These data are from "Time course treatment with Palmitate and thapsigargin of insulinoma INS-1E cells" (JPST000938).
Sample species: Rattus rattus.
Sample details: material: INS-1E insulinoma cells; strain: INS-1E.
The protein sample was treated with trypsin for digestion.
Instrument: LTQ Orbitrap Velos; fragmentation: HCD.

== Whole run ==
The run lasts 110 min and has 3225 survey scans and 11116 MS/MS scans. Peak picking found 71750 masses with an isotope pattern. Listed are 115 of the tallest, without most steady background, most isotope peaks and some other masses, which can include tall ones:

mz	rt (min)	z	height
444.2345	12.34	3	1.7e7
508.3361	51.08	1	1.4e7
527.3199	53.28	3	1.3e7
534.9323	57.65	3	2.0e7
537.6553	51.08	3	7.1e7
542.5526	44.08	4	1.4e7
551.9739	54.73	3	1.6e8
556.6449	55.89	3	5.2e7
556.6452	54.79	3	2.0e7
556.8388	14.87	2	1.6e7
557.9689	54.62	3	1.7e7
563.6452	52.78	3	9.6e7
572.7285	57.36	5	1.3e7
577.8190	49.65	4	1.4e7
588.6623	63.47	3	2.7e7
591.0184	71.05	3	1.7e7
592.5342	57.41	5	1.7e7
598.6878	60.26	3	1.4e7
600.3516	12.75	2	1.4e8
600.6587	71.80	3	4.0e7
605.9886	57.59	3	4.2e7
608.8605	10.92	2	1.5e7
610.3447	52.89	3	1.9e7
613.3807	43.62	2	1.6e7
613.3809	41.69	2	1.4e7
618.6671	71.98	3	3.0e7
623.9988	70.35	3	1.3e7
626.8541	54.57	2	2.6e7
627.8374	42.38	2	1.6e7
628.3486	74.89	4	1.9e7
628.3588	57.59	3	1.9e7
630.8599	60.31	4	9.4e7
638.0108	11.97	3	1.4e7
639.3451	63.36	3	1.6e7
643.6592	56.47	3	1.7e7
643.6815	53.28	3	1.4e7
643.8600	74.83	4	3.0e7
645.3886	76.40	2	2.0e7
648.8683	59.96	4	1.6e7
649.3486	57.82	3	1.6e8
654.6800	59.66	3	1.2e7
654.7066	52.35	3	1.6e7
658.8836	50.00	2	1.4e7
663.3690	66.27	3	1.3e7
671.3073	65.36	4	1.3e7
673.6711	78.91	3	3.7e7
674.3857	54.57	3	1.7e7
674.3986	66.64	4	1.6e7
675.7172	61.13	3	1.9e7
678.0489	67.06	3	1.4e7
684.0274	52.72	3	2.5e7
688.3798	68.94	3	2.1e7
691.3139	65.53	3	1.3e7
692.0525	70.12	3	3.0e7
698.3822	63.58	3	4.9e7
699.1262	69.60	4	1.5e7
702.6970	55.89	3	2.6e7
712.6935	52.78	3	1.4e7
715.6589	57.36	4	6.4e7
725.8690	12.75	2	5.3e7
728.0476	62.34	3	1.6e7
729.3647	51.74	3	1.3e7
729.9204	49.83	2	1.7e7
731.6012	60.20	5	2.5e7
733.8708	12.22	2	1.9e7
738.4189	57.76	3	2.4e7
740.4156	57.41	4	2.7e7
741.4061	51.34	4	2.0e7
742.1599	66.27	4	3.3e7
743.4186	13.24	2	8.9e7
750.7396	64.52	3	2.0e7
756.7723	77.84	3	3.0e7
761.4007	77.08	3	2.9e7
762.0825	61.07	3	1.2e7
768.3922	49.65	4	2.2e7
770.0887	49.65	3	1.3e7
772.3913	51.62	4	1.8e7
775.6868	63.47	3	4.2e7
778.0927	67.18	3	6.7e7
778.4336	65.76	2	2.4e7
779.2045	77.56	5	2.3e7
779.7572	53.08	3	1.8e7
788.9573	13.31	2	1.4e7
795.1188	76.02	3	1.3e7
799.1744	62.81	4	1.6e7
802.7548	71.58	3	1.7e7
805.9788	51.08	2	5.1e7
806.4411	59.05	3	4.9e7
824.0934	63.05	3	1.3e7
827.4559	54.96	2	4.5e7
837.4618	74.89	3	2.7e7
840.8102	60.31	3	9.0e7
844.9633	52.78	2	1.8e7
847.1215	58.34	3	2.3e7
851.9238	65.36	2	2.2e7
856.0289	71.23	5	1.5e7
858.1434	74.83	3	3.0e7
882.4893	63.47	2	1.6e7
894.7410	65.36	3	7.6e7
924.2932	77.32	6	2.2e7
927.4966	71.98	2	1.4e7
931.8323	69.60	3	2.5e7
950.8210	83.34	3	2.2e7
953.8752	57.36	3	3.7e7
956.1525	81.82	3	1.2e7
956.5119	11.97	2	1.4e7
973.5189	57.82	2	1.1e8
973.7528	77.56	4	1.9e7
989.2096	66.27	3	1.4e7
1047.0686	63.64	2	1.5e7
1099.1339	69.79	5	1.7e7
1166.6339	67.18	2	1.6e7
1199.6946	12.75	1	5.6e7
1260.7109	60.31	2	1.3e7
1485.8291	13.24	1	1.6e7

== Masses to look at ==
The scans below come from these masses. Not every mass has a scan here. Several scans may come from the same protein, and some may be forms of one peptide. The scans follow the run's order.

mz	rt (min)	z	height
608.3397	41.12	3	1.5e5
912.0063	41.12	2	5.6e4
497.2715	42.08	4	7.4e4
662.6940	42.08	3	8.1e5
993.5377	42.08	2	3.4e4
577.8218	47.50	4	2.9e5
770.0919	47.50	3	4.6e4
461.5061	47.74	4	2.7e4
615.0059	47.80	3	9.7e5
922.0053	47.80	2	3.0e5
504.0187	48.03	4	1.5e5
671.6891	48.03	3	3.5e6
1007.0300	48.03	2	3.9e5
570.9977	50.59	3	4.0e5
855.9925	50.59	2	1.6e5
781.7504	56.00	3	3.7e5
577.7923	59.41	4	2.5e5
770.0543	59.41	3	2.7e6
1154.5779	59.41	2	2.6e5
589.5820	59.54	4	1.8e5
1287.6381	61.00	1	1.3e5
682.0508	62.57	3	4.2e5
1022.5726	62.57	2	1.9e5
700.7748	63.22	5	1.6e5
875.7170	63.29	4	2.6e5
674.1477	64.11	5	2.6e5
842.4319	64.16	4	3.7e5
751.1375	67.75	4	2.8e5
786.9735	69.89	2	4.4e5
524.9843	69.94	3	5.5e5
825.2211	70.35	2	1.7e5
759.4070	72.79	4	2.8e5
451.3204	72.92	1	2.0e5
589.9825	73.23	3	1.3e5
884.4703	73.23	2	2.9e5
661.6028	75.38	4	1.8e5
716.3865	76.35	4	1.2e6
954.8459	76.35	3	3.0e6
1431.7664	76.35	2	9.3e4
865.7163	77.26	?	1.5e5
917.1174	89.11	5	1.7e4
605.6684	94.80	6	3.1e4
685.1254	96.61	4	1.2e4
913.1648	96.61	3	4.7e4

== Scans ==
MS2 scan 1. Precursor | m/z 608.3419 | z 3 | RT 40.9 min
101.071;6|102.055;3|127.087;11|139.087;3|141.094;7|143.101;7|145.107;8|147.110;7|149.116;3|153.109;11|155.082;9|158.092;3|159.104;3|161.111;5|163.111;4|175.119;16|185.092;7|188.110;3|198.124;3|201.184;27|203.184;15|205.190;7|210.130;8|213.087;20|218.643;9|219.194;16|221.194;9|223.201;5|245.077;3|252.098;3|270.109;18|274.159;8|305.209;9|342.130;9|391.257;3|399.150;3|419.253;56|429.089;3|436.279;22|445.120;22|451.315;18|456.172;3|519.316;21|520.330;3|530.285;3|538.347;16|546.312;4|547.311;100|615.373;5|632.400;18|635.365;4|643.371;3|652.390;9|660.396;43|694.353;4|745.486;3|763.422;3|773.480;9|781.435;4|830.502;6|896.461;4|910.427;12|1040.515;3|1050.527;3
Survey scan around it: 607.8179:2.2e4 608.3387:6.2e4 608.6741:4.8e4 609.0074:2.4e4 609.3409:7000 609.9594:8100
ID: [iTRAQ8plex]-NQLLGPDENSK[iTRAQ8plex] (99%)
Peak labels: imm(Q) (101.07), imm(E) (102.06), int(GP-CO) (127.09), int(GP) (155.08), int(PD-CO) (185.09), int(PD) (213.09), int(DE) (245.08), int(GPD) (270.11), whole tag (305.21), int(PDE) (342.13), a1 (391.26), int(GPDE) (399.15), b1 (419.25), y1 (451.32), int(PDEN) (456.17), a2 (519.32), y2-H2O (520.33), b2-NH3 (530.29), y2 (538.35), b2 (547.31), a3 (632.40), y3-NH3 (635.37), b3-NH3 (643.37), y3 (652.39), b3 (660.40), a4 (745.49), y4-H2O (763.42), b4 (773.48), y4 (781.44), b5 (830.50), y5 (896.46), y7 (1050.53)

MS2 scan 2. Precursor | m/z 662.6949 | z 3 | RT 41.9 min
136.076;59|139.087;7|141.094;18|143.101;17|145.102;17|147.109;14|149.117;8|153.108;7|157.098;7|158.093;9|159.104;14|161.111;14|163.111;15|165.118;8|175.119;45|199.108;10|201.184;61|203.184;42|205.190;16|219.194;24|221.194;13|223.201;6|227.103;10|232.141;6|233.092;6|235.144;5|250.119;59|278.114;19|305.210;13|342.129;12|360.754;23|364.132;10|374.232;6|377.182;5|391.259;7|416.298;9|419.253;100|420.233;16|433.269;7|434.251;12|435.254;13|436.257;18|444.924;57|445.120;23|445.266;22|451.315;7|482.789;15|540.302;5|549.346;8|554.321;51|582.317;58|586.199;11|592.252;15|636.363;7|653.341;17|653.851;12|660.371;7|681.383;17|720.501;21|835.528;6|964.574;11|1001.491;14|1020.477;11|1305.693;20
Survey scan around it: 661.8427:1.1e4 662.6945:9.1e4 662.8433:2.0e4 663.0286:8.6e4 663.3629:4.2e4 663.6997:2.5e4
ID: [iTRAQ8plex]-NYVPEDEDLK[iTRAQ8plex]R (99%)
Peak labels: imm(Y) (136.08), y1-NH3 (158.09), y1 (175.12), whole tag (305.21), int(PED) (342.13), y3++ (360.75), a1 (391.26), b1 (419.25), y5++ (482.79), y6++ (540.30), a2 (554.32), b2 (582.32), int(PEDED) (586.20), b3 (681.38), y3 (720.50), y4 (835.53), y5 (964.57), y8 (1305.69)

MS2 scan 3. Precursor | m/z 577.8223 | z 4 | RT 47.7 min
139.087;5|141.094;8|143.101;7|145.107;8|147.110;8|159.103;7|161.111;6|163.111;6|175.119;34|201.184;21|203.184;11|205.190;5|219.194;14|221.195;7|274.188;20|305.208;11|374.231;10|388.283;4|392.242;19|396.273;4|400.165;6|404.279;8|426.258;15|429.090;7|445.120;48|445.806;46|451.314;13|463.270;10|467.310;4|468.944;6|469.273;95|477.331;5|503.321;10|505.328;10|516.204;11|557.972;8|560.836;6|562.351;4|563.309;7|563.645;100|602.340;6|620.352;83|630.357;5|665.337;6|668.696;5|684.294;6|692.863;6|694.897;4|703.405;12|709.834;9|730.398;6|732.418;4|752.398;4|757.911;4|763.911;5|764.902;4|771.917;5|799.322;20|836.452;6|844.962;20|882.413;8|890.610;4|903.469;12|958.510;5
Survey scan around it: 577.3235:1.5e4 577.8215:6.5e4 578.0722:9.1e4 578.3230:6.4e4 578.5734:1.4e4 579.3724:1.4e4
ID: [iTRAQ8plex]-SLDPADERDDVLAK[iTRAQ8plex]R (99%)
Peak labels: y1 (175.12), whole tag (305.21), b1 (392.24), y4++ (396.27), y8+++ (426.26), y5++ (445.81), y9+++ (469.27), a2 (477.33), y6++ (503.32), b2 (505.33), int(DERD) (516.20), y7++ (560.84), y12+++ (563.65), b3-H2O (602.34), b3 (620.35), int(PADERD) (684.29), y9-NH3++ (694.90), y9++ (703.41), b10++ (709.83), y10-NH3++ (752.40), y12-NH3++ (836.45), y12++ (844.96), y5 (890.61), b6 (903.47)

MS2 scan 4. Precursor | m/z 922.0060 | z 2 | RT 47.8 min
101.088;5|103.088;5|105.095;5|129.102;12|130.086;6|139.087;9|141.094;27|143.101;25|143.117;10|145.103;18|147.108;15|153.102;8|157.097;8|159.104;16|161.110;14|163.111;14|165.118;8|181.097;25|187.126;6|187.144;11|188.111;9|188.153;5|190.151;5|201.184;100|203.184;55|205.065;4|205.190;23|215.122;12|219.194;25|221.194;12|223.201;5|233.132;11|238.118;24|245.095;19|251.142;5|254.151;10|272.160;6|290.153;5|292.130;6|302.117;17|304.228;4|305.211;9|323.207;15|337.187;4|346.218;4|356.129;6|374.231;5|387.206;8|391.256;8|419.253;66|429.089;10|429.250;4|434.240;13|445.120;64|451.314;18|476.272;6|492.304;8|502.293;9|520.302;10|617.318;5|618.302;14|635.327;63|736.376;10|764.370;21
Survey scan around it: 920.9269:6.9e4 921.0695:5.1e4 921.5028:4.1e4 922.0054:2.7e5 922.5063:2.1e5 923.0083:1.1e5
ID: [iTRAQ8plex]-NTDEPM[Oxidation]GITLK[iTRAQ8plex] (99%)
Peak labels: int(GIT-H2O) (254.15), int(GIT) (272.16), int(PM[Oxidation]G) (302.12), whole tag (305.21), a1 (391.26), b1 (419.25), y1 (451.31), a2 (492.30), b2-H2O (502.29), b2 (520.30), b3-H2O (617.32), b3-NH3 (618.30), b3 (635.33), a4 (736.38), b4 (764.37)

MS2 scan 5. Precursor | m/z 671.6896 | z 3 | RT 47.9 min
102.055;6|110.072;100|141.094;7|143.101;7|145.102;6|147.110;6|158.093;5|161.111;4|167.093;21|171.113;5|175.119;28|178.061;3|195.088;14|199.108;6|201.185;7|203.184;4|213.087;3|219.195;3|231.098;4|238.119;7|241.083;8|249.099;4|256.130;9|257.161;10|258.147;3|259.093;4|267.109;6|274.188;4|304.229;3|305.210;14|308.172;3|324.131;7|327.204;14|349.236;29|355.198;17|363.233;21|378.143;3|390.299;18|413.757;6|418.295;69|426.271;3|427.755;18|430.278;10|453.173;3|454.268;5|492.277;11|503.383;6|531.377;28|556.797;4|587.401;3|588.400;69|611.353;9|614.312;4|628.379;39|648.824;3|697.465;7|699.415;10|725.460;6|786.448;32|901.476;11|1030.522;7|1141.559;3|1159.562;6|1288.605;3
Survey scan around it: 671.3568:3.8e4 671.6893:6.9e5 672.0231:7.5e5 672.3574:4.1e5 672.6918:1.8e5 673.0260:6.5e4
ID: [iTRAQ8plex]-LIGHEEEDSAPTGVVR (99%)
Peak labels: imm(E) (102.06), imm(H) (110.07), y1-NH3 (158.09), int(GH-CO) (167.09), int(IG) (171.11), y1 (175.12), int(GH) (195.09), int(PT) (199.11), int(EE-CO) (231.10), int(SAP-H2O) (238.12), int(EE-H2O) (241.08), int(HE-H2O) (249.10), int(SAP) (256.13), y2-NH3 (257.16), int(TGV) (258.15), int(EE) (259.09), int(HE) (267.11), y2 (274.19), whole tag (305.21), int(IGH) (308.17), int(GHE) (324.13), int(PTGV) (355.20), b4++ (363.23), a1 (390.30), b1 (418.30), b5++ (427.76), y4 (430.28), int(GHEE) (453.17), int(PTGVV) (454.27), b6++ (492.28), a2 (503.38), b2 (531.38), b7++ (556.80), b3 (588.40), y6-NH3 (611.35), b8++ (614.31), y6 (628.38), b9-H2O++ (648.82), a4 (697.47), y7 (699.42), b4 (725.46), y8 (786.45), y9 (901.48), y10 (1030.52), y11-H2O (1141.56), y11 (1159.56), y12 (1288.61)

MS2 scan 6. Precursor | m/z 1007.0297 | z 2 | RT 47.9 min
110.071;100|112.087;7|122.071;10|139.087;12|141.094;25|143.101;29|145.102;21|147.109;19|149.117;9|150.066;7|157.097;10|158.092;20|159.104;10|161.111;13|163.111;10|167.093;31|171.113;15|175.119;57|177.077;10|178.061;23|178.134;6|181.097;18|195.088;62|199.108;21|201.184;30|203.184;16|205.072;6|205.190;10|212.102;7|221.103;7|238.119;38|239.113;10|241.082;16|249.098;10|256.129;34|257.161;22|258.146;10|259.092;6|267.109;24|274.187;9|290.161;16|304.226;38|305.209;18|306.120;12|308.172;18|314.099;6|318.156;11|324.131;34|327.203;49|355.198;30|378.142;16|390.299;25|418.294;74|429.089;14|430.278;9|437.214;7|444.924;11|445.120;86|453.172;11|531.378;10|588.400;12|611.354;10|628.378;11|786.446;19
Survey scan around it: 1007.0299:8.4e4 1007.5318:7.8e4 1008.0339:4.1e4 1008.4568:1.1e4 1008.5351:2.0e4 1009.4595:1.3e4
The same neutral mass as scan 5, at another charge and at about the same time. The peaks in common include scan 5's b1, b2, b3, y1, y2, y4, y6 and y8.
ID: [iTRAQ8plex]-LIGHEEEDSAPTGVVR (99%)
Peak labels: imm(H) (110.07), imm(R-NH3) (112.09), y1-NH3 (158.09), y1 (175.12), int(SAP-H2O) (238.12), int(SAP) (256.13), y2-NH3 (257.16), int(TGV) (258.15), y2 (274.19), whole tag (305.21), int(GHE-H2O) (306.12), int(IGH) (308.17), int(GHE) (324.13), int(PTGV) (355.20), a1 (390.30), b1 (418.29), y4 (430.28), int(IGHE) (437.21), int(GHEE) (453.17), b2 (531.38), b3 (588.40), y6-NH3 (611.35), y6 (628.38), y8 (786.45)

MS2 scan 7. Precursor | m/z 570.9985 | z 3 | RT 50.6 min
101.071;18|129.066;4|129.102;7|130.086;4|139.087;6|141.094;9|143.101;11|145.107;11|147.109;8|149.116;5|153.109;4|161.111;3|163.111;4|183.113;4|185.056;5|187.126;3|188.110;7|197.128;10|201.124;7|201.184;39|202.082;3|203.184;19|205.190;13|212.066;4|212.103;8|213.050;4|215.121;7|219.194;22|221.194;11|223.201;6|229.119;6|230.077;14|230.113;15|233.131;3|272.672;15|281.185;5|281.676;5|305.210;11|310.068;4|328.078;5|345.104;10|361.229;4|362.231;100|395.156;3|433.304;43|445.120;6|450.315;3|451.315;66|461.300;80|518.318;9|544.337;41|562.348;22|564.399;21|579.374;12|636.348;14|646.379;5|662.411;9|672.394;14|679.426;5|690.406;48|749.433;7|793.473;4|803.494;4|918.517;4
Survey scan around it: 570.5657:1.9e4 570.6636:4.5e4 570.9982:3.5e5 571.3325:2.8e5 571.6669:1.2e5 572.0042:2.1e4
ID: [iTRAQ8plex]-GVTQIDNDLK[iTRAQ8plex] (99%)
Peak labels: imm(Q) (101.07), int(VT-H2O) (183.11), int(VT) (201.12), int(DN-CO) (202.08), int(TQ-H2O) (212.10), int(ID) (229.12), int(DN) (230.08), int(TQ) (230.11), whole tag (305.21), int(DND) (345.10), b1 (362.23), a2 (433.30), y1 (451.32), b2 (461.30), b3-H2O (544.34), b3 (562.35), y2 (564.40), a4 (662.41), b4-H2O (672.39), y3 (679.43), b4 (690.41), y4 (793.47), b5 (803.49), b6 (918.52)

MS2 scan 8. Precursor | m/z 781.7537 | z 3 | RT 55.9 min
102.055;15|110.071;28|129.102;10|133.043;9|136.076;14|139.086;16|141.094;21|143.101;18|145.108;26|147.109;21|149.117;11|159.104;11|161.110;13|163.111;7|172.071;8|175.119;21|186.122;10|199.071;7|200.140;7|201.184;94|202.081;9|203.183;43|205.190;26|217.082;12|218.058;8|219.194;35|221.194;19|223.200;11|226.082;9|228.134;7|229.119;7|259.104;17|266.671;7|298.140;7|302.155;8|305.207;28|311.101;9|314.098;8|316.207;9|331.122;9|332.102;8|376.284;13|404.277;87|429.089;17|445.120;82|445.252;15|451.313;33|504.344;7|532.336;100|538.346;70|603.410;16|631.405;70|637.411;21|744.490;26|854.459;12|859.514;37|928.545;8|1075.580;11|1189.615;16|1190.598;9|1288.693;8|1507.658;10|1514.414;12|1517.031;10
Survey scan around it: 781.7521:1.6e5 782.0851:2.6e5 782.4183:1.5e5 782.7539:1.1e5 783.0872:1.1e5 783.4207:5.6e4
ID: [iTRAQ8plex]-VQVLDSENVSNGC[Carbamidomethyl]VSK[iTRAQ8plex] (99%)
Peak labels: imm(E) (102.06), imm(C(cam)) (133.04), int(SNG) (259.10), whole tag (305.21), int(DSE-H2O) (314.10), int(SEN) (331.12), int(DSE) (332.10), a1 (376.28), b1 (404.28), y1 (451.31), a2 (504.34), b2 (532.34), y2 (538.35), a3 (603.41), b3 (631.41), y3 (637.41), b4 (744.49), y5 (854.46), b5 (859.51), b6-H2O (928.55), b7 (1075.58), b8 (1189.62), b9 (1288.69)

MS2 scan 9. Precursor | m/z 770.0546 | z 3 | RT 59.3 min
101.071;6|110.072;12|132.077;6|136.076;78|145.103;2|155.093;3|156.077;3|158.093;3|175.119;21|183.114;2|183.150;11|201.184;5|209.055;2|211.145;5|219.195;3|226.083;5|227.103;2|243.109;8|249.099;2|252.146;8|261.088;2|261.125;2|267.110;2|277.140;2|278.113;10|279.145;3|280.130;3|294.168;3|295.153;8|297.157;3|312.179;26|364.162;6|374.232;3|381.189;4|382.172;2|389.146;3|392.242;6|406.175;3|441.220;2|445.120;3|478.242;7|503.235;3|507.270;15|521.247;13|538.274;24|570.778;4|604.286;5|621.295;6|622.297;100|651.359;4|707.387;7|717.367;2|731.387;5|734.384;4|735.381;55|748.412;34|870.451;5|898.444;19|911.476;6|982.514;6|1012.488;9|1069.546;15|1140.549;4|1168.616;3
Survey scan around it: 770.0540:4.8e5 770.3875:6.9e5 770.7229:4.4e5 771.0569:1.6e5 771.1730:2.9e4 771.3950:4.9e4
ID: [iTRAQ8plex]-SDDIYNQVSAYPLPEHR (99%)
Peak labels: imm(Q) (101.07), imm(H) (110.07), imm(Y) (136.08), y1-NH3 (158.09), y1 (175.12), int(PL-CO) (183.15), int(PL) (211.15), int(PE) (227.10), int(NQ) (243.11), int(EH-H2O) (249.10), y4-NH3++ (261.13), int(EH) (267.11), int(YN) (278.11), y2-H2O (294.17), y2-NH3 (295.15), y2 (312.18), int(PEH) (364.16), b1 (392.24), int(YNQ) (406.18), y3 (441.22), b2 (507.27), y4-NH3 (521.25), y4 (538.27), b3-H2O (604.29), b3 (622.30), y5 (651.36), a4 (707.39), b4-H2O (717.37), y6-NH3 (731.39), b4 (735.38), y6 (748.41), a5 (870.45), b5 (898.44), y7 (911.48), y8 (982.51), b6 (1012.49), y9 (1069.55), b7 (1140.55), y10 (1168.62)

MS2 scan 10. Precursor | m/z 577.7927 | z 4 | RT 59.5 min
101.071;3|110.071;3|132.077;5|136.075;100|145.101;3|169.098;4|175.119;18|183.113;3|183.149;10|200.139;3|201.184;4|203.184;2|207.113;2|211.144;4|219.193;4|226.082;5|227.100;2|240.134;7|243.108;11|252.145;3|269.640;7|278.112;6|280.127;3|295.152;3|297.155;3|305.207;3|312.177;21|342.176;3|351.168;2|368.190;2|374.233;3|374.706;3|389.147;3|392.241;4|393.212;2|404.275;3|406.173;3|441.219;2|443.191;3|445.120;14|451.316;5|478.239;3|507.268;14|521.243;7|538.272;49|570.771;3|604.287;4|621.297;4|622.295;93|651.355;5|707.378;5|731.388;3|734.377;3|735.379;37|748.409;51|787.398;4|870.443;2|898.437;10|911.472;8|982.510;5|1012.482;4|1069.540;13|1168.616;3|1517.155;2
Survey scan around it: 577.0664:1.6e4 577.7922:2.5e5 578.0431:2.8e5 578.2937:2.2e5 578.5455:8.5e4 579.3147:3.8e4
Same neutral mass as scan 9, in a different charge state and at about the same time. The peaks in common include that scan's y3, y4, y5, y6, y7, y8, y9 and y10.
ID: [iTRAQ8plex]-SDDIYNQVSAYPLPEHR (99%)
Peak labels: imm(Q) (101.07), imm(H) (110.07), imm(Y) (136.08), y1 (175.12), int(PL-CO) (183.15), int(PL) (211.14), int(PE) (227.10), int(NQ) (243.11), y4++ (269.64), int(YN) (278.11), y2-NH3 (295.15), whole tag (305.21), y2 (312.18), int(NQV) (342.18), y6++ (374.71), b1 (392.24), int(YNQ) (406.17), y3 (441.22), b2 (507.27), y4-NH3 (521.24), y4 (538.27), b3-H2O (604.29), b3 (622.30), y5 (651.36), a4 (707.38), y6-NH3 (731.39), b4 (735.38), y6 (748.41), y13++ (787.40), a5 (870.44), b5 (898.44), y7 (911.47), y8 (982.51), b6 (1012.48), y9 (1069.54), y10 (1168.62)

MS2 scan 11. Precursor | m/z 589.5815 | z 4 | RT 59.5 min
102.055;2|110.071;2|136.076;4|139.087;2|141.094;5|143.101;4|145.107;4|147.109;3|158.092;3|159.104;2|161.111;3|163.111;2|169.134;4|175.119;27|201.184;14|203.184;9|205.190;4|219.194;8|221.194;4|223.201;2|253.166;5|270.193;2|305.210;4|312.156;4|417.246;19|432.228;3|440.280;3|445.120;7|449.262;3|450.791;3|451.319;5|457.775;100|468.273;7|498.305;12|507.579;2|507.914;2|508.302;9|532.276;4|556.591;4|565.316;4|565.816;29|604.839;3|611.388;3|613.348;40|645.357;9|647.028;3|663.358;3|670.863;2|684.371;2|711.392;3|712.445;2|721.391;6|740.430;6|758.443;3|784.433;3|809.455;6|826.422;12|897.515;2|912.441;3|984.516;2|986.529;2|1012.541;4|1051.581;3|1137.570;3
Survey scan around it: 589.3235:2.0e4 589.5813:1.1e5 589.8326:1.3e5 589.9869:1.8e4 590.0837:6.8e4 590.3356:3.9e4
ID: [iTRAQ8plex]-YK[iTRAQ8plex]DDPVDLRLDIER (99%)
Peak labels: imm(E) (102.06), imm(Y) (136.08), y1-NH3 (158.09), y1 (175.12), int(LR) (270.19), whole tag (305.21), int(DPV) (312.16), y3 (417.25), a1 (440.28), y7-NH3++ (449.26), b2++ (450.79), y7++ (457.78), b1 (468.27), int(DLRL) (498.31), b3++ (508.30), y4 (532.28), b4++ (565.82), y10-NH3++ (604.84), y10++ (613.35), y5 (645.36), b11+++ (647.03), int(K[iTRAQ8plex]DD) (663.36), y11++ (670.86), b7++ (721.39), y6-NH3 (784.43), y7-NH3 (897.52), y8-NH3 (1012.54)

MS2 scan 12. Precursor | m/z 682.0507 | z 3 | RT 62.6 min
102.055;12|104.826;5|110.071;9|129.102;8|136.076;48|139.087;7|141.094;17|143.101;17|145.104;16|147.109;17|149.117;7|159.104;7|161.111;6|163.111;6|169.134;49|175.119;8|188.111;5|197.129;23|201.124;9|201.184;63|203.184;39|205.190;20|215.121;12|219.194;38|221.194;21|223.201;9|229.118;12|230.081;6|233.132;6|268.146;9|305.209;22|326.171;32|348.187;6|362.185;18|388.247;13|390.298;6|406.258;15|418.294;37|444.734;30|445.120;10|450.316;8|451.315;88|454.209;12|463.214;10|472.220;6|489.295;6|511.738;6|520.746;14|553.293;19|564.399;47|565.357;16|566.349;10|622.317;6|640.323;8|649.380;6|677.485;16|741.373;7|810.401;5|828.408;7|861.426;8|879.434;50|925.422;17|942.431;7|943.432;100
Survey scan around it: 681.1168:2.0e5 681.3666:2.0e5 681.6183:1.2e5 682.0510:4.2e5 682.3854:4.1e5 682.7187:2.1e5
ID: [iTRAQ8plex]-TM[Oxidation]STSDPVEVLIK[iTRAQ8plex] (99%)
Peak labels: imm(E) (102.06), whole tag (305.21), int(PVE) (326.17), b1 (406.26), y1 (451.32), b2-CH4SO (489.30), b2 (553.29), y2 (564.40), b3-H2O (622.32), b3 (640.32), y3 (677.49), b4 (741.37), b5-H2O (810.40), b5 (828.41), b6-CH4SO (879.43), b6-H2O (925.42), b6 (943.43)

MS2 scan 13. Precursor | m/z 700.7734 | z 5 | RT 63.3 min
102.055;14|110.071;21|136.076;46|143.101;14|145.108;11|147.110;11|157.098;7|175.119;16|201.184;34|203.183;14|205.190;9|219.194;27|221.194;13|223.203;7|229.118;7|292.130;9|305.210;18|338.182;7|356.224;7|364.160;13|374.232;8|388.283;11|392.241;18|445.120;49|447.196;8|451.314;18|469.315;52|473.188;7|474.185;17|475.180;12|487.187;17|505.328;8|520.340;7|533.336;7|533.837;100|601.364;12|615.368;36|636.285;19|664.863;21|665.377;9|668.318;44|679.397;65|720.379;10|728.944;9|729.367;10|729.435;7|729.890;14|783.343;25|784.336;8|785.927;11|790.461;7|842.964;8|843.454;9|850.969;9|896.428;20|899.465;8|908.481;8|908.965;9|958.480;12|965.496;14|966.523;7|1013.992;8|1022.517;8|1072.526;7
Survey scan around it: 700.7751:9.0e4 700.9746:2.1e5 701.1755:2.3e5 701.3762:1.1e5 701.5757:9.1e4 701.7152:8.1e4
ID: [iTRAQ8plex]-SIK[iTRAQ8plex]EYQVEDDNLEK[iTRAQ8plex]LDGC[Carbamidomethyl]IYR (99%)
Peak labels: imm(E) (102.06), imm(Y) (136.08), y1 (175.12), int(VE) (229.12), int(YQ) (292.13), whole tag (305.21), y2 (338.18), b1 (392.24), b3++ (469.32), b2 (505.33), b4++ (533.84), b5++ (615.37), y8++ (664.86), y5 (668.32), b6++ (679.40), y9-H2O++ (720.38), b7++ (728.94), b7++ 13C (729.44), y6 (783.34), y6 13C (784.34), y10++ (785.93), int(EK[iTRAQ8plex]LD) (790.46), y11++ (842.96), y11++ 13C (843.45), b9++ (850.97), y7 (896.43), b10-H2O++ (899.47), b10++ (908.48), b11++ (965.50), y14-NH3++ (1013.99), y14++ (1022.52)

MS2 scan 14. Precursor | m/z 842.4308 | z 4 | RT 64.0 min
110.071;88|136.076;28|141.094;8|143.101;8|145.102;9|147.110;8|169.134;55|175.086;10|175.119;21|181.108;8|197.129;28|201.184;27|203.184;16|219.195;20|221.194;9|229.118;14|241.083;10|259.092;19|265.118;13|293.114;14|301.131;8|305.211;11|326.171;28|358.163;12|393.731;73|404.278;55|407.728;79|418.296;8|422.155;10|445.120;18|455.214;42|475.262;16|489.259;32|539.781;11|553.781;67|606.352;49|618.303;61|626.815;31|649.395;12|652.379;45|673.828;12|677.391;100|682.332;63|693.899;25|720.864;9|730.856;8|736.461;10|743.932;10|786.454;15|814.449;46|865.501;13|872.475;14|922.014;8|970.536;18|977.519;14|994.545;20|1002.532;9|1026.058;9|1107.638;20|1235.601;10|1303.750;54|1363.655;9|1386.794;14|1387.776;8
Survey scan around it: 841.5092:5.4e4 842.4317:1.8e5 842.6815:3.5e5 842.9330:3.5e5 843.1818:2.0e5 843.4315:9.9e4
ID: [iTRAQ8plex]-VW[Oxidation]AHYEEQPVEEVM[Oxidation]PVLEEK[iTRAQ8plex]ER (85%)
Peak labels: imm(H) (110.07), imm(Y) (136.08), int(PV-CO) (169.13), y1 (175.12), int(PV) (197.13), int(VE) (229.12), int(EE-H2O) (241.08), int(EE) (259.09), int(YE-CO) (265.12), int(YE) (293.11), int(HY) (301.13), whole tag (305.21), int(PVE) (326.17), int(VEE) (358.16), b1 (404.28), b4++ (407.73), int(YEE) (422.16), int(PVEE) (455.21), b5++ (489.26), b6++ (553.78), b2 (606.35), b7++ (618.30), a3 (649.40), y8++ (652.38), b3 (677.39), b8++ (682.33), b9++ (730.86), y3 (736.46), a4 (786.45), b4 (814.45), y4 (865.50), y14-CH4SO++ (970.54), b5 (977.52), y5 (994.55), y14++ (1002.53), y6 (1107.64), b7 (1235.60), y8 (1303.75), b8 (1363.66), y9-CH4SO (1386.79), y9-CH4SO 13C (1387.78)

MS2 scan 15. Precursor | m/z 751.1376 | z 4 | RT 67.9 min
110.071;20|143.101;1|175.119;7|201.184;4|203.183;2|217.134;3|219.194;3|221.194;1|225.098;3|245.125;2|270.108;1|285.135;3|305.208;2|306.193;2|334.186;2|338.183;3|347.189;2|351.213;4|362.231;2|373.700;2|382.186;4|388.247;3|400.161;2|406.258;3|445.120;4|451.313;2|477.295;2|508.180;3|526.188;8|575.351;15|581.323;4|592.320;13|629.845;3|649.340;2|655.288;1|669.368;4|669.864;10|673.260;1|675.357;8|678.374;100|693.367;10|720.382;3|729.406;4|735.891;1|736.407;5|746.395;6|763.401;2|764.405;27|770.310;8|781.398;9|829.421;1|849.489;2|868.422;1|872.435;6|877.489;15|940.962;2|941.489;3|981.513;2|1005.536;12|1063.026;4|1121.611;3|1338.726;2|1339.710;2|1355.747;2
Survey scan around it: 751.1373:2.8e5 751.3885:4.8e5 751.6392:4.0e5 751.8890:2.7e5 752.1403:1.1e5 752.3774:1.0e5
ID: [iTRAQ8plex]-TADTAIPFHSADDPPRPAFDSLLSR (99%)
Peak labels: imm(H) (110.07), y1 (175.12), int(HS) (225.10), y2-NH3 (245.13), int(FH) (285.14), whole tag (305.21), int(PPR) (351.21), int(PFH) (382.19), b1 (406.26), b2 (477.30), y5 (575.35), y10++ (581.32), b3 (592.32), b9++ (629.85), int(PFHSAD) (655.29), y12-H2O++ (669.37), y12-NH3++ (669.86), b4-H2O (675.36), y12++ (678.37), b4 (693.37), y13++ (735.89), a5 (736.41), b5-H2O (746.40), b5 (764.41), a6 (849.49), b14++ (872.44), b6 (877.49), y17++ (940.96), y9 (1005.54), y19++ (1063.03), b8 (1121.61), y12-NH3 (1338.73), y12-NH3 13C (1339.71), y12 (1355.75)

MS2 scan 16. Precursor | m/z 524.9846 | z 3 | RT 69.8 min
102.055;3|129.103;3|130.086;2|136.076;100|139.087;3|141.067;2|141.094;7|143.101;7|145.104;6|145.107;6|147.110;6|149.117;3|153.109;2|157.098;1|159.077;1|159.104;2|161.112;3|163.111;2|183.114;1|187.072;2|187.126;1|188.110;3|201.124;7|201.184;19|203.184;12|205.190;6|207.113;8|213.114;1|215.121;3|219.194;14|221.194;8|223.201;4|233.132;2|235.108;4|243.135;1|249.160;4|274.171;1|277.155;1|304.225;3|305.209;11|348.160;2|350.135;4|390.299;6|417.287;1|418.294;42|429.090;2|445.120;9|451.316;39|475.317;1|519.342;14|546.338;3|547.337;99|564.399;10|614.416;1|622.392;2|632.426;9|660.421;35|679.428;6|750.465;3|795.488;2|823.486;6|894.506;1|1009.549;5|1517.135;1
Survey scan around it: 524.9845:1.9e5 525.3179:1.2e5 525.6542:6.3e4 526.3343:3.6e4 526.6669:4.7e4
ID: [iTRAQ8plex]-LEIYADLK[iTRAQ8plex] (99%)
Peak labels: imm(E) (102.06), imm(Y) (136.08), int(AD-CO) (159.08), int(AD) (187.07), int(YA-CO) (207.11), int(YA) (235.11), int(EI) (243.14), int(IY-CO) (249.16), int(IY) (277.16), whole tag (305.21), int(YAD) (350.14), a1 (390.30), b1 (418.29), y1 (451.32), a2 (519.34), b2 (547.34), y2 (564.40), a3 (632.43), b3 (660.42), y3 (679.43), y4 (750.47), a4 (795.49), b4 (823.49), b6 (1009.55)

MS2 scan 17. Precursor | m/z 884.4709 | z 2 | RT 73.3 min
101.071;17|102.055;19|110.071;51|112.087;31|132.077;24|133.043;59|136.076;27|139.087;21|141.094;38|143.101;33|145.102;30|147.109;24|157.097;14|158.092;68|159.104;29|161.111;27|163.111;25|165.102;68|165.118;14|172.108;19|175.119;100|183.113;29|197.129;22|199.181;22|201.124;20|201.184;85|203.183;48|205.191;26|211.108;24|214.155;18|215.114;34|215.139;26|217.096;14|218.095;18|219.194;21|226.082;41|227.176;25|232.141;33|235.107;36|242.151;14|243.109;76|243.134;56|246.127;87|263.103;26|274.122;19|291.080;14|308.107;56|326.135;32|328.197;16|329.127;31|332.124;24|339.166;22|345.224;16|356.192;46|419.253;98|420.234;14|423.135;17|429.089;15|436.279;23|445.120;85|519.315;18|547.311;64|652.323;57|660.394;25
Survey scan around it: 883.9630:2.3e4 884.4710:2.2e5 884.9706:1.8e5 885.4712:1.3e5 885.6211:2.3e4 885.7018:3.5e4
ID: [iTRAQ8plex]-NQLLEVDFC[Carbamidomethyl]IGR (99%)
Peak labels: imm(Q) (101.07), imm(E) (102.06), imm(R-NH3) (112.09), imm(C(cam)) (133.04), y1-NH3 (158.09), y1 (175.12), y2-NH3 (215.11), y2 (232.14), y3-NH3 (328.20), y3 (345.22), b1 (419.25), int(DFC[Carbamidomethyl]) (423.14), a2 (519.32), b2 (547.31), y5 (652.32), b3 (660.39)

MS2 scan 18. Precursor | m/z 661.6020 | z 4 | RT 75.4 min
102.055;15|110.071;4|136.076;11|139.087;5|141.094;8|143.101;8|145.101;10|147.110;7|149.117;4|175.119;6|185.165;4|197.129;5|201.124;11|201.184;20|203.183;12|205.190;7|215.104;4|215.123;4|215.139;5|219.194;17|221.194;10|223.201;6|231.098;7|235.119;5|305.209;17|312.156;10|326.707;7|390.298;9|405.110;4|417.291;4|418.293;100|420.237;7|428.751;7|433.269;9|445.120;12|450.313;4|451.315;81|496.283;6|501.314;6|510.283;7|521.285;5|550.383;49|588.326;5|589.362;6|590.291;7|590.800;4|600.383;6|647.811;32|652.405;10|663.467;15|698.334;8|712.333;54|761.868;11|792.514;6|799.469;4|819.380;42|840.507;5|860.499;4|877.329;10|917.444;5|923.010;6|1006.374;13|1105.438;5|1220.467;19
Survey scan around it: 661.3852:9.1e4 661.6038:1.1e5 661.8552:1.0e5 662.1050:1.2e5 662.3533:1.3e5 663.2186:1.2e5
ID: [iTRAQ8plex]-IPHFGYC[Carbamidomethyl]DEVDLTELVK[iTRAQ8plex] (99%)
Peak labels: imm(E) (102.06), imm(H) (110.07), imm(Y) (136.08), int(LT-H2O) (197.13), int(VD) (215.10), int(LT) (215.14), int(TE) (231.10), int(PH) (235.12), whole tag (305.21), b3++ (326.71), a1 (390.30), int(C[Carbamidomethyl]DE) (405.11), b1 (418.29), b5++ (428.75), y1 (451.32), b6++ (510.28), y2 (550.38), b7++ (590.29), b7++ 13C (590.80), b8++ (647.81), b3 (652.41), y3 (663.47), b9++ (712.33), b10++ (761.87), y4 (792.51), b4 (799.47), b11++ (819.38), b13-H2O++ (917.44)

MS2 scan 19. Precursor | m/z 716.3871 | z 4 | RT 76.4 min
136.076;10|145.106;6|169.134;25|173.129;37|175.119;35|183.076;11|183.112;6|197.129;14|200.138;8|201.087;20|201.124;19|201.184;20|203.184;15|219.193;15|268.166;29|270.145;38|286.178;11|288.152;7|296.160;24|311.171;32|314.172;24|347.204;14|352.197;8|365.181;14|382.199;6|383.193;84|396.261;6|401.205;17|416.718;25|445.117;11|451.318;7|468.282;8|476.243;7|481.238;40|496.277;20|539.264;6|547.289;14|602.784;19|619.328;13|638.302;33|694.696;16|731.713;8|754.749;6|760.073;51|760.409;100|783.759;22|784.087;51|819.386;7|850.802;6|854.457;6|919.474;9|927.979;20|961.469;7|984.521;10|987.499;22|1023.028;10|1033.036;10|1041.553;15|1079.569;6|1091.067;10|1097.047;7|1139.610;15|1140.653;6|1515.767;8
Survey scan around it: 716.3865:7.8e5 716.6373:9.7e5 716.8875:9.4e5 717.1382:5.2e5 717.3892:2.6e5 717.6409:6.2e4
ID: [Acetyl]-ASLSLAPVNIFK[iTRAQ8plex]AGADEERAETAR (99%)
Peak labels: int(PV-CO) (169.13), int(SL-CO) (173.13), y1 (175.12), b2-H2O (183.08), int(SL-H2O) (183.11), int(PV) (197.13), b2 (201.09), int(SL) (201.12), int(APV) (268.17), int(SLS-H2O) (270.15), a3 (286.18), int(SLS) (288.15), b3-H2O (296.16), int(PVN) (311.17), b3 (314.17), y3 (347.20), y6++ (352.20), b4 (401.21), y7++ (416.72), y4 (476.24), y8++ (481.24), b5-H2O (496.28), y5 (547.29), y11++ (602.78), y12++ (638.30), y16+++ (694.70), y18+++ (760.07), y18+++ 13C (760.41), y19+++ (783.76), y19+++ 13C (784.09), y13++ (854.46), y14-NH3++ (919.47), y14++ (927.98), y8 (961.47), y15++ (984.52), y16-NH3++ (1033.04), y16++ (1041.55), y17++ (1091.07), y18++ (1139.61)

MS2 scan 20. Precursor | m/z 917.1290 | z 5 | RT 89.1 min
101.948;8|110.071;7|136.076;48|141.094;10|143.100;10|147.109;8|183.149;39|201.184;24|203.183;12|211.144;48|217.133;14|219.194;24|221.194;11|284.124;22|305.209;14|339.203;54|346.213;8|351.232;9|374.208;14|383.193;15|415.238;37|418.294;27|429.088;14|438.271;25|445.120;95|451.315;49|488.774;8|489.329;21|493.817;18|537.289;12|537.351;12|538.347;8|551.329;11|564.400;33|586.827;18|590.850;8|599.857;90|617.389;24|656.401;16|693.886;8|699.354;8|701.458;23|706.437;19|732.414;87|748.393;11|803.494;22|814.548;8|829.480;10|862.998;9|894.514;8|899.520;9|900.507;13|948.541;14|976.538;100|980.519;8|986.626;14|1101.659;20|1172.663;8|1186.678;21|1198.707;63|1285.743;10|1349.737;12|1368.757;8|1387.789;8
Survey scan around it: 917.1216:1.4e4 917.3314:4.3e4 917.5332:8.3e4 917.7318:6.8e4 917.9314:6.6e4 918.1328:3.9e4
ID: [iTRAQ8plex]-LAQDPFPLYPGEVLEK[iTRAQ8plex]DITPLQVVLPNTALHLK[iTRAQ8plex] (90%)
Peak labels: imm(H) (110.07), imm(Y) (136.08), int(PGE) (284.12), whole tag (305.21), int(PLQ) (339.20), y3++ (351.23), int(PLY) (374.21), int(PGEV) (383.19), b1 (418.29), int(PLQV) (438.27), y1 (451.32), b2 (489.33), y6++ (493.82), y2 (564.40), y8-NH3++ (590.85), b3 (617.39), y3 (701.46), b4 (732.41), y4 (814.55), a6 (948.54), b6 (976.54), y6 (986.63), b8 (1186.68), b9 (1349.74)

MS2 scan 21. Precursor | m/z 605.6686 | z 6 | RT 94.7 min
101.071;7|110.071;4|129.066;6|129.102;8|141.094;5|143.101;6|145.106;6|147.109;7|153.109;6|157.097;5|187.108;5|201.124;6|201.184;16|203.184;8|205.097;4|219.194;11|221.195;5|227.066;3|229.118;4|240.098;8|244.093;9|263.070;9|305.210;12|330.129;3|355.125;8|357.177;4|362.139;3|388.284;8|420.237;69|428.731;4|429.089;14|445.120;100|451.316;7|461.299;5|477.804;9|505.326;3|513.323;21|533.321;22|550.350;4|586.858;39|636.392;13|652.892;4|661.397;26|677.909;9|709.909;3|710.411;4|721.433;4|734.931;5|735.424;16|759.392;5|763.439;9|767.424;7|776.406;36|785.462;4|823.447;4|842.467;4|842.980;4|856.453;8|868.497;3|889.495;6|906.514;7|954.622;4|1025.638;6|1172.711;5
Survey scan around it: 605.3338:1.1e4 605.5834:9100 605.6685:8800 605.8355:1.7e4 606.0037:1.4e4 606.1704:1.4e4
ID: [iTRAQ8plex]-DIQDLK[iTRAQ8plex]FGVEQDVDM[Oxidation]VFASFIRK[iTRAQ8plex] (99%)
Peak labels: imm(Q) (101.07), int(GV-CO) (129.10), int(GV) (157.10), int(DL-CO) (201.12), int(FG) (205.10), int(DL) (229.12), int(QD) (244.09), int(DM[Oxidation]) (263.07), whole tag (305.21), int(DVD) (330.13), int(IQD) (357.18), int(VDM[Oxidation]) (362.14), b1 (420.24), y1 (451.32), y5++ (477.80), a2 (505.33), y6++ (513.32), b2 (533.32), y7++ (586.86), y8++ (636.39), b6-NH3++ (652.89), y9-CH4SO++ (677.91), y9++ (709.91), y9++ 13C (710.41), b7++ (734.93), y10-CH4SO++ (735.42), b4-NH3 (759.39), b8++ (763.44), y10++ (767.42), b4 (776.41), b10-H2O++ (868.50), b5 (889.50), y6 (1025.64), y7 (1172.71)

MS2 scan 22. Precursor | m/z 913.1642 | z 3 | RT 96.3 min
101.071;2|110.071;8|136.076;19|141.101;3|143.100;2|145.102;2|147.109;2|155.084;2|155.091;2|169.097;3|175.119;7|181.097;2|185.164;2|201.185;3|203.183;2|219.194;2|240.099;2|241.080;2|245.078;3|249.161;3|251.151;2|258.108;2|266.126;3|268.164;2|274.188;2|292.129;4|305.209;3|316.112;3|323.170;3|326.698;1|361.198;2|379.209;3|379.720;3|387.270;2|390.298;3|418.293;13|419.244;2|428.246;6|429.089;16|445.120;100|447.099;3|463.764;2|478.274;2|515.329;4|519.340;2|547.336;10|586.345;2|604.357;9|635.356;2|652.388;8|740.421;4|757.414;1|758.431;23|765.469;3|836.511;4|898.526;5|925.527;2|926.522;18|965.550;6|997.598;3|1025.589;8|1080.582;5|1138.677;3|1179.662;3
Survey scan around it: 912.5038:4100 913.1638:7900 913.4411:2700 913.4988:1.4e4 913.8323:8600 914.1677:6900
ID: [iTRAQ8plex]-LEGPGPAVLYQEVDEAIHQLVR (99%)
Peak labels: imm(Q) (101.07), imm(H) (110.07), imm(Y) (136.08), int(PA-CO) (141.10), int(GP) (155.08), int(PA) (169.10), y1 (175.12), int(QE-H2O) (240.10), int(DE) (245.08), int(IH) (251.15), int(QE) (258.11), int(HQ) (266.13), int(PAV) (268.16), y2 (274.19), int(YQ) (292.13), whole tag (305.21), int(DEA) (316.11), int(PGPA) (323.17), y5++ (326.70), int(IHQ) (379.21), y3 (387.27), a1 (390.30), b1 (418.29), int(HQLV) (478.27), y4 (515.33), a2 (519.34), b2 (547.34), b3-H2O (586.35), b3 (604.36), y5-NH3 (635.36), y5 (652.39), b5-H2O (740.42), b5 (758.43), y6 (765.47), y7 (836.51), a7 (898.53), b7 (926.52), y8 (965.55), a8 (997.60), b8 (1025.59), y9 (1080.58), b9 (1138.68), y10 (1179.66)

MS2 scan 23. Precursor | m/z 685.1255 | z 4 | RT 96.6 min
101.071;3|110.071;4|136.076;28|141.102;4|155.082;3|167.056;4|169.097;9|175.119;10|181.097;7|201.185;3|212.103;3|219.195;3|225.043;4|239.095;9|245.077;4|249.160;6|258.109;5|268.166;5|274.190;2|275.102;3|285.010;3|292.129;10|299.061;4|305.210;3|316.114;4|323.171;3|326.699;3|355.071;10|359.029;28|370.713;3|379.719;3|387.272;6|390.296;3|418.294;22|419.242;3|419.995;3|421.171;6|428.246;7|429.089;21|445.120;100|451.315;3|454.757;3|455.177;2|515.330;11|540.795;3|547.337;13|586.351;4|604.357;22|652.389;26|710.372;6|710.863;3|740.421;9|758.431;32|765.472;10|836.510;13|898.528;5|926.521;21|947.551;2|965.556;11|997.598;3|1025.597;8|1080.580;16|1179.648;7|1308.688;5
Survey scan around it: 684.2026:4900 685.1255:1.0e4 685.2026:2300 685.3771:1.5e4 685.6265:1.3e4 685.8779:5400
The same neutral mass as scan 22, at another charge and at about the same time. Shared peaks include that scan's y4, y5, y5++, y6, y7, y8, y9 and y10.
ID: [iTRAQ8plex]-LEGPGPAVLYQEVDEAIHQLVR (99%)
Peak labels: imm(Q) (101.07), imm(H) (110.07), imm(Y) (136.08), int(PA-CO) (141.10), int(GP) (155.08), int(PA) (169.10), y1 (175.12), int(GPG) (212.10), int(DE) (245.08), int(QE) (258.11), int(PAV) (268.17), y2 (274.19), int(YQ) (292.13), whole tag (305.21), int(DEA) (316.11), int(PGPA) (323.17), y5++ (326.70), y3 (387.27), a1 (390.30), b1 (418.29), int(YQE) (421.17), y4 (515.33), y9++ (540.80), b2 (547.34), b3-H2O (586.35), b3 (604.36), y5 (652.39), y12-NH3++ (710.37), y12-NH3++ 13C (710.86), b5-H2O (740.42), b5 (758.43), y6 (765.47), y7 (836.51), a7 (898.53), b7 (926.52), y8-H2O (947.55), y8 (965.56), a8 (997.60), b8 (1025.60), y9 (1080.58), y10 (1179.65), y11 (1308.69)

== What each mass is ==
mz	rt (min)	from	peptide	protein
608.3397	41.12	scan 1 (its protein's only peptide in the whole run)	[iTRAQ8plex]-NQLLGPDENSK[iTRAQ8plex]	Ptpn6 (rests on one peptide)
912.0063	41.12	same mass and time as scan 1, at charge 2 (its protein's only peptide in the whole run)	[iTRAQ8plex]-NQLLGPDENSK[iTRAQ8plex]	Ptpn6 (rests on one peptide)
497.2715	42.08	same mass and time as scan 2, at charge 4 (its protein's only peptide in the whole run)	[iTRAQ8plex]-NYVPEDEDLK[iTRAQ8plex]R	Ccdc12 (rests on one peptide)
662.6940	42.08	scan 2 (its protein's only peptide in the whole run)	[iTRAQ8plex]-NYVPEDEDLK[iTRAQ8plex]R	Ccdc12 (rests on one peptide)
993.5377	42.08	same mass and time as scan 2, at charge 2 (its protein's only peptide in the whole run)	[iTRAQ8plex]-NYVPEDEDLK[iTRAQ8plex]R	Ccdc12 (rests on one peptide)
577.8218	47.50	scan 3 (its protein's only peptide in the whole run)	[iTRAQ8plex]-SLDPADERDDVLAK[iTRAQ8plex]R	Gatad2b (rests on one peptide)
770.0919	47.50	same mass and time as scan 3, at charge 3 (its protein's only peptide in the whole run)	[iTRAQ8plex]-SLDPADERDDVLAK[iTRAQ8plex]R	Gatad2b (rests on one peptide)
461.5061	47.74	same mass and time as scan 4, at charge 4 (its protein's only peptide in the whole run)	[iTRAQ8plex]-NTDEPM[Oxidation]GITLK[iTRAQ8plex]	Cask (rests on one peptide)
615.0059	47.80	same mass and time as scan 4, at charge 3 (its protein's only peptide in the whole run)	[iTRAQ8plex]-NTDEPM[Oxidation]GITLK[iTRAQ8plex]	Cask (rests on one peptide)
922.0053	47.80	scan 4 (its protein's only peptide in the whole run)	[iTRAQ8plex]-NTDEPM[Oxidation]GITLK[iTRAQ8plex]	Cask (rests on one peptide)
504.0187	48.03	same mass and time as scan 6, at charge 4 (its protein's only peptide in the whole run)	[iTRAQ8plex]-LIGHEEEDSAPTGVVR	Igtp (rests on one peptide)
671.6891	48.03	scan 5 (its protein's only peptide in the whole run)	[iTRAQ8plex]-LIGHEEEDSAPTGVVR	Igtp (rests on one peptide)
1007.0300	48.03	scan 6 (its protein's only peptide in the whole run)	[iTRAQ8plex]-LIGHEEEDSAPTGVVR	Igtp (rests on one peptide)
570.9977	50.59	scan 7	[iTRAQ8plex]-GVTQIDNDLK[iTRAQ8plex]	Atp6v1c1
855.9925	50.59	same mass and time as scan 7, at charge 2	[iTRAQ8plex]-GVTQIDNDLK[iTRAQ8plex]	Atp6v1c1
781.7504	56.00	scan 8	[iTRAQ8plex]-VQVLDSENVSNGC[Carbamidomethyl]VSK[iTRAQ8plex]	Pax6 (or a close relative)
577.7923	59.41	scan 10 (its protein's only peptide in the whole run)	[iTRAQ8plex]-SDDIYNQVSAYPLPEHR	Washc5 (rests on one peptide)
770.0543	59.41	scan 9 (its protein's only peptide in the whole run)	[iTRAQ8plex]-SDDIYNQVSAYPLPEHR	Washc5 (rests on one peptide)
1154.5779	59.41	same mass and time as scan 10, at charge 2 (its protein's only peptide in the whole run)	[iTRAQ8plex]-SDDIYNQVSAYPLPEHR	Washc5 (rests on one peptide)
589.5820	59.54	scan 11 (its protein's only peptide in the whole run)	[iTRAQ8plex]-YK[iTRAQ8plex]DDPVDLRLDIER	Thrap3 (rests on one peptide)
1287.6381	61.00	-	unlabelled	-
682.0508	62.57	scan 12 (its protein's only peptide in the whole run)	[iTRAQ8plex]-TM[Oxidation]STSDPVEVLIK[iTRAQ8plex]	Mtdh (rests on one peptide)
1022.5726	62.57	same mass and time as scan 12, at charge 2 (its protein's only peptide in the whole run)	[iTRAQ8plex]-TM[Oxidation]STSDPVEVLIK[iTRAQ8plex]	Mtdh (rests on one peptide)
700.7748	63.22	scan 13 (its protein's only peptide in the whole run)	[iTRAQ8plex]-SIK[iTRAQ8plex]EYQVEDDNLEK[iTRAQ8plex]LDGC[Carbamidomethyl]IYR	Ccpg1 (rests on one peptide)
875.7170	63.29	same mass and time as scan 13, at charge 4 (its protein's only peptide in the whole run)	[iTRAQ8plex]-SIK[iTRAQ8plex]EYQVEDDNLEK[iTRAQ8plex]LDGC[Carbamidomethyl]IYR	Ccpg1 (rests on one peptide)
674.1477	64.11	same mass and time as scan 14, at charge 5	[iTRAQ8plex]-VW[Oxidation]AHYEEQPVEEVM[Oxidation]PVLEEK[iTRAQ8plex]ER	Snd1
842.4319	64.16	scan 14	[iTRAQ8plex]-VW[Oxidation]AHYEEQPVEEVM[Oxidation]PVLEEK[iTRAQ8plex]ER	Snd1
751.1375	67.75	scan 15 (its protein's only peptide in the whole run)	[iTRAQ8plex]-TADTAIPFHSADDPPRPAFDSLLSR	Tada2a (rests on one peptide)
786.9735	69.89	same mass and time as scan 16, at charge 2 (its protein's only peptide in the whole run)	[iTRAQ8plex]-LEIYADLK[iTRAQ8plex]	Sbno1 (rests on one peptide)
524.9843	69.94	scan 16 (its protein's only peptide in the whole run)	[iTRAQ8plex]-LEIYADLK[iTRAQ8plex]	Sbno1 (rests on one peptide)
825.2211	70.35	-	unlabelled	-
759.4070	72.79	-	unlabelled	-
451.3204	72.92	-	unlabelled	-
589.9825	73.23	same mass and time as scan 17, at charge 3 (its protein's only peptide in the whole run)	[iTRAQ8plex]-NQLLEVDFC[Carbamidomethyl]IGR	Cops7b (rests on one peptide)
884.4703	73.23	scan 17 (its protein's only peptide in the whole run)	[iTRAQ8plex]-NQLLEVDFC[Carbamidomethyl]IGR	Cops7b (rests on one peptide)
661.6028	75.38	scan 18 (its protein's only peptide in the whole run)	[iTRAQ8plex]-IPHFGYC[Carbamidomethyl]DEVDLTELVK[iTRAQ8plex]	Dbt (rests on one peptide)
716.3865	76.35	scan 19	[Acetyl]-ASLSLAPVNIFK[iTRAQ8plex]AGADEERAETAR	Cct2
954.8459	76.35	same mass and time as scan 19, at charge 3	[Acetyl]-ASLSLAPVNIFK[iTRAQ8plex]AGADEERAETAR	Cct2
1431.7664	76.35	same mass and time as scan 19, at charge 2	[Acetyl]-ASLSLAPVNIFK[iTRAQ8plex]AGADEERAETAR	Cct2
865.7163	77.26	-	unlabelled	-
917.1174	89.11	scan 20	[iTRAQ8plex]-LAQDPFPLYPGEVLEK[iTRAQ8plex]DITPLQVVLPNTALHLK[iTRAQ8plex]	Mvp
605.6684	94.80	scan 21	[iTRAQ8plex]-DIQDLK[iTRAQ8plex]FGVEQDVDM[Oxidation]VFASFIRK[iTRAQ8plex]	Pkm
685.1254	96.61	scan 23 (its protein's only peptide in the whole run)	[iTRAQ8plex]-LEGPGPAVLYQEVDEAIHQLVR	Arhgef40 (rests on one peptide)
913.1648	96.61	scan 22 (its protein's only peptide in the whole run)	[iTRAQ8plex]-LEGPGPAVLYQEVDEAIHQLVR	Arhgef40 (rests on one peptide)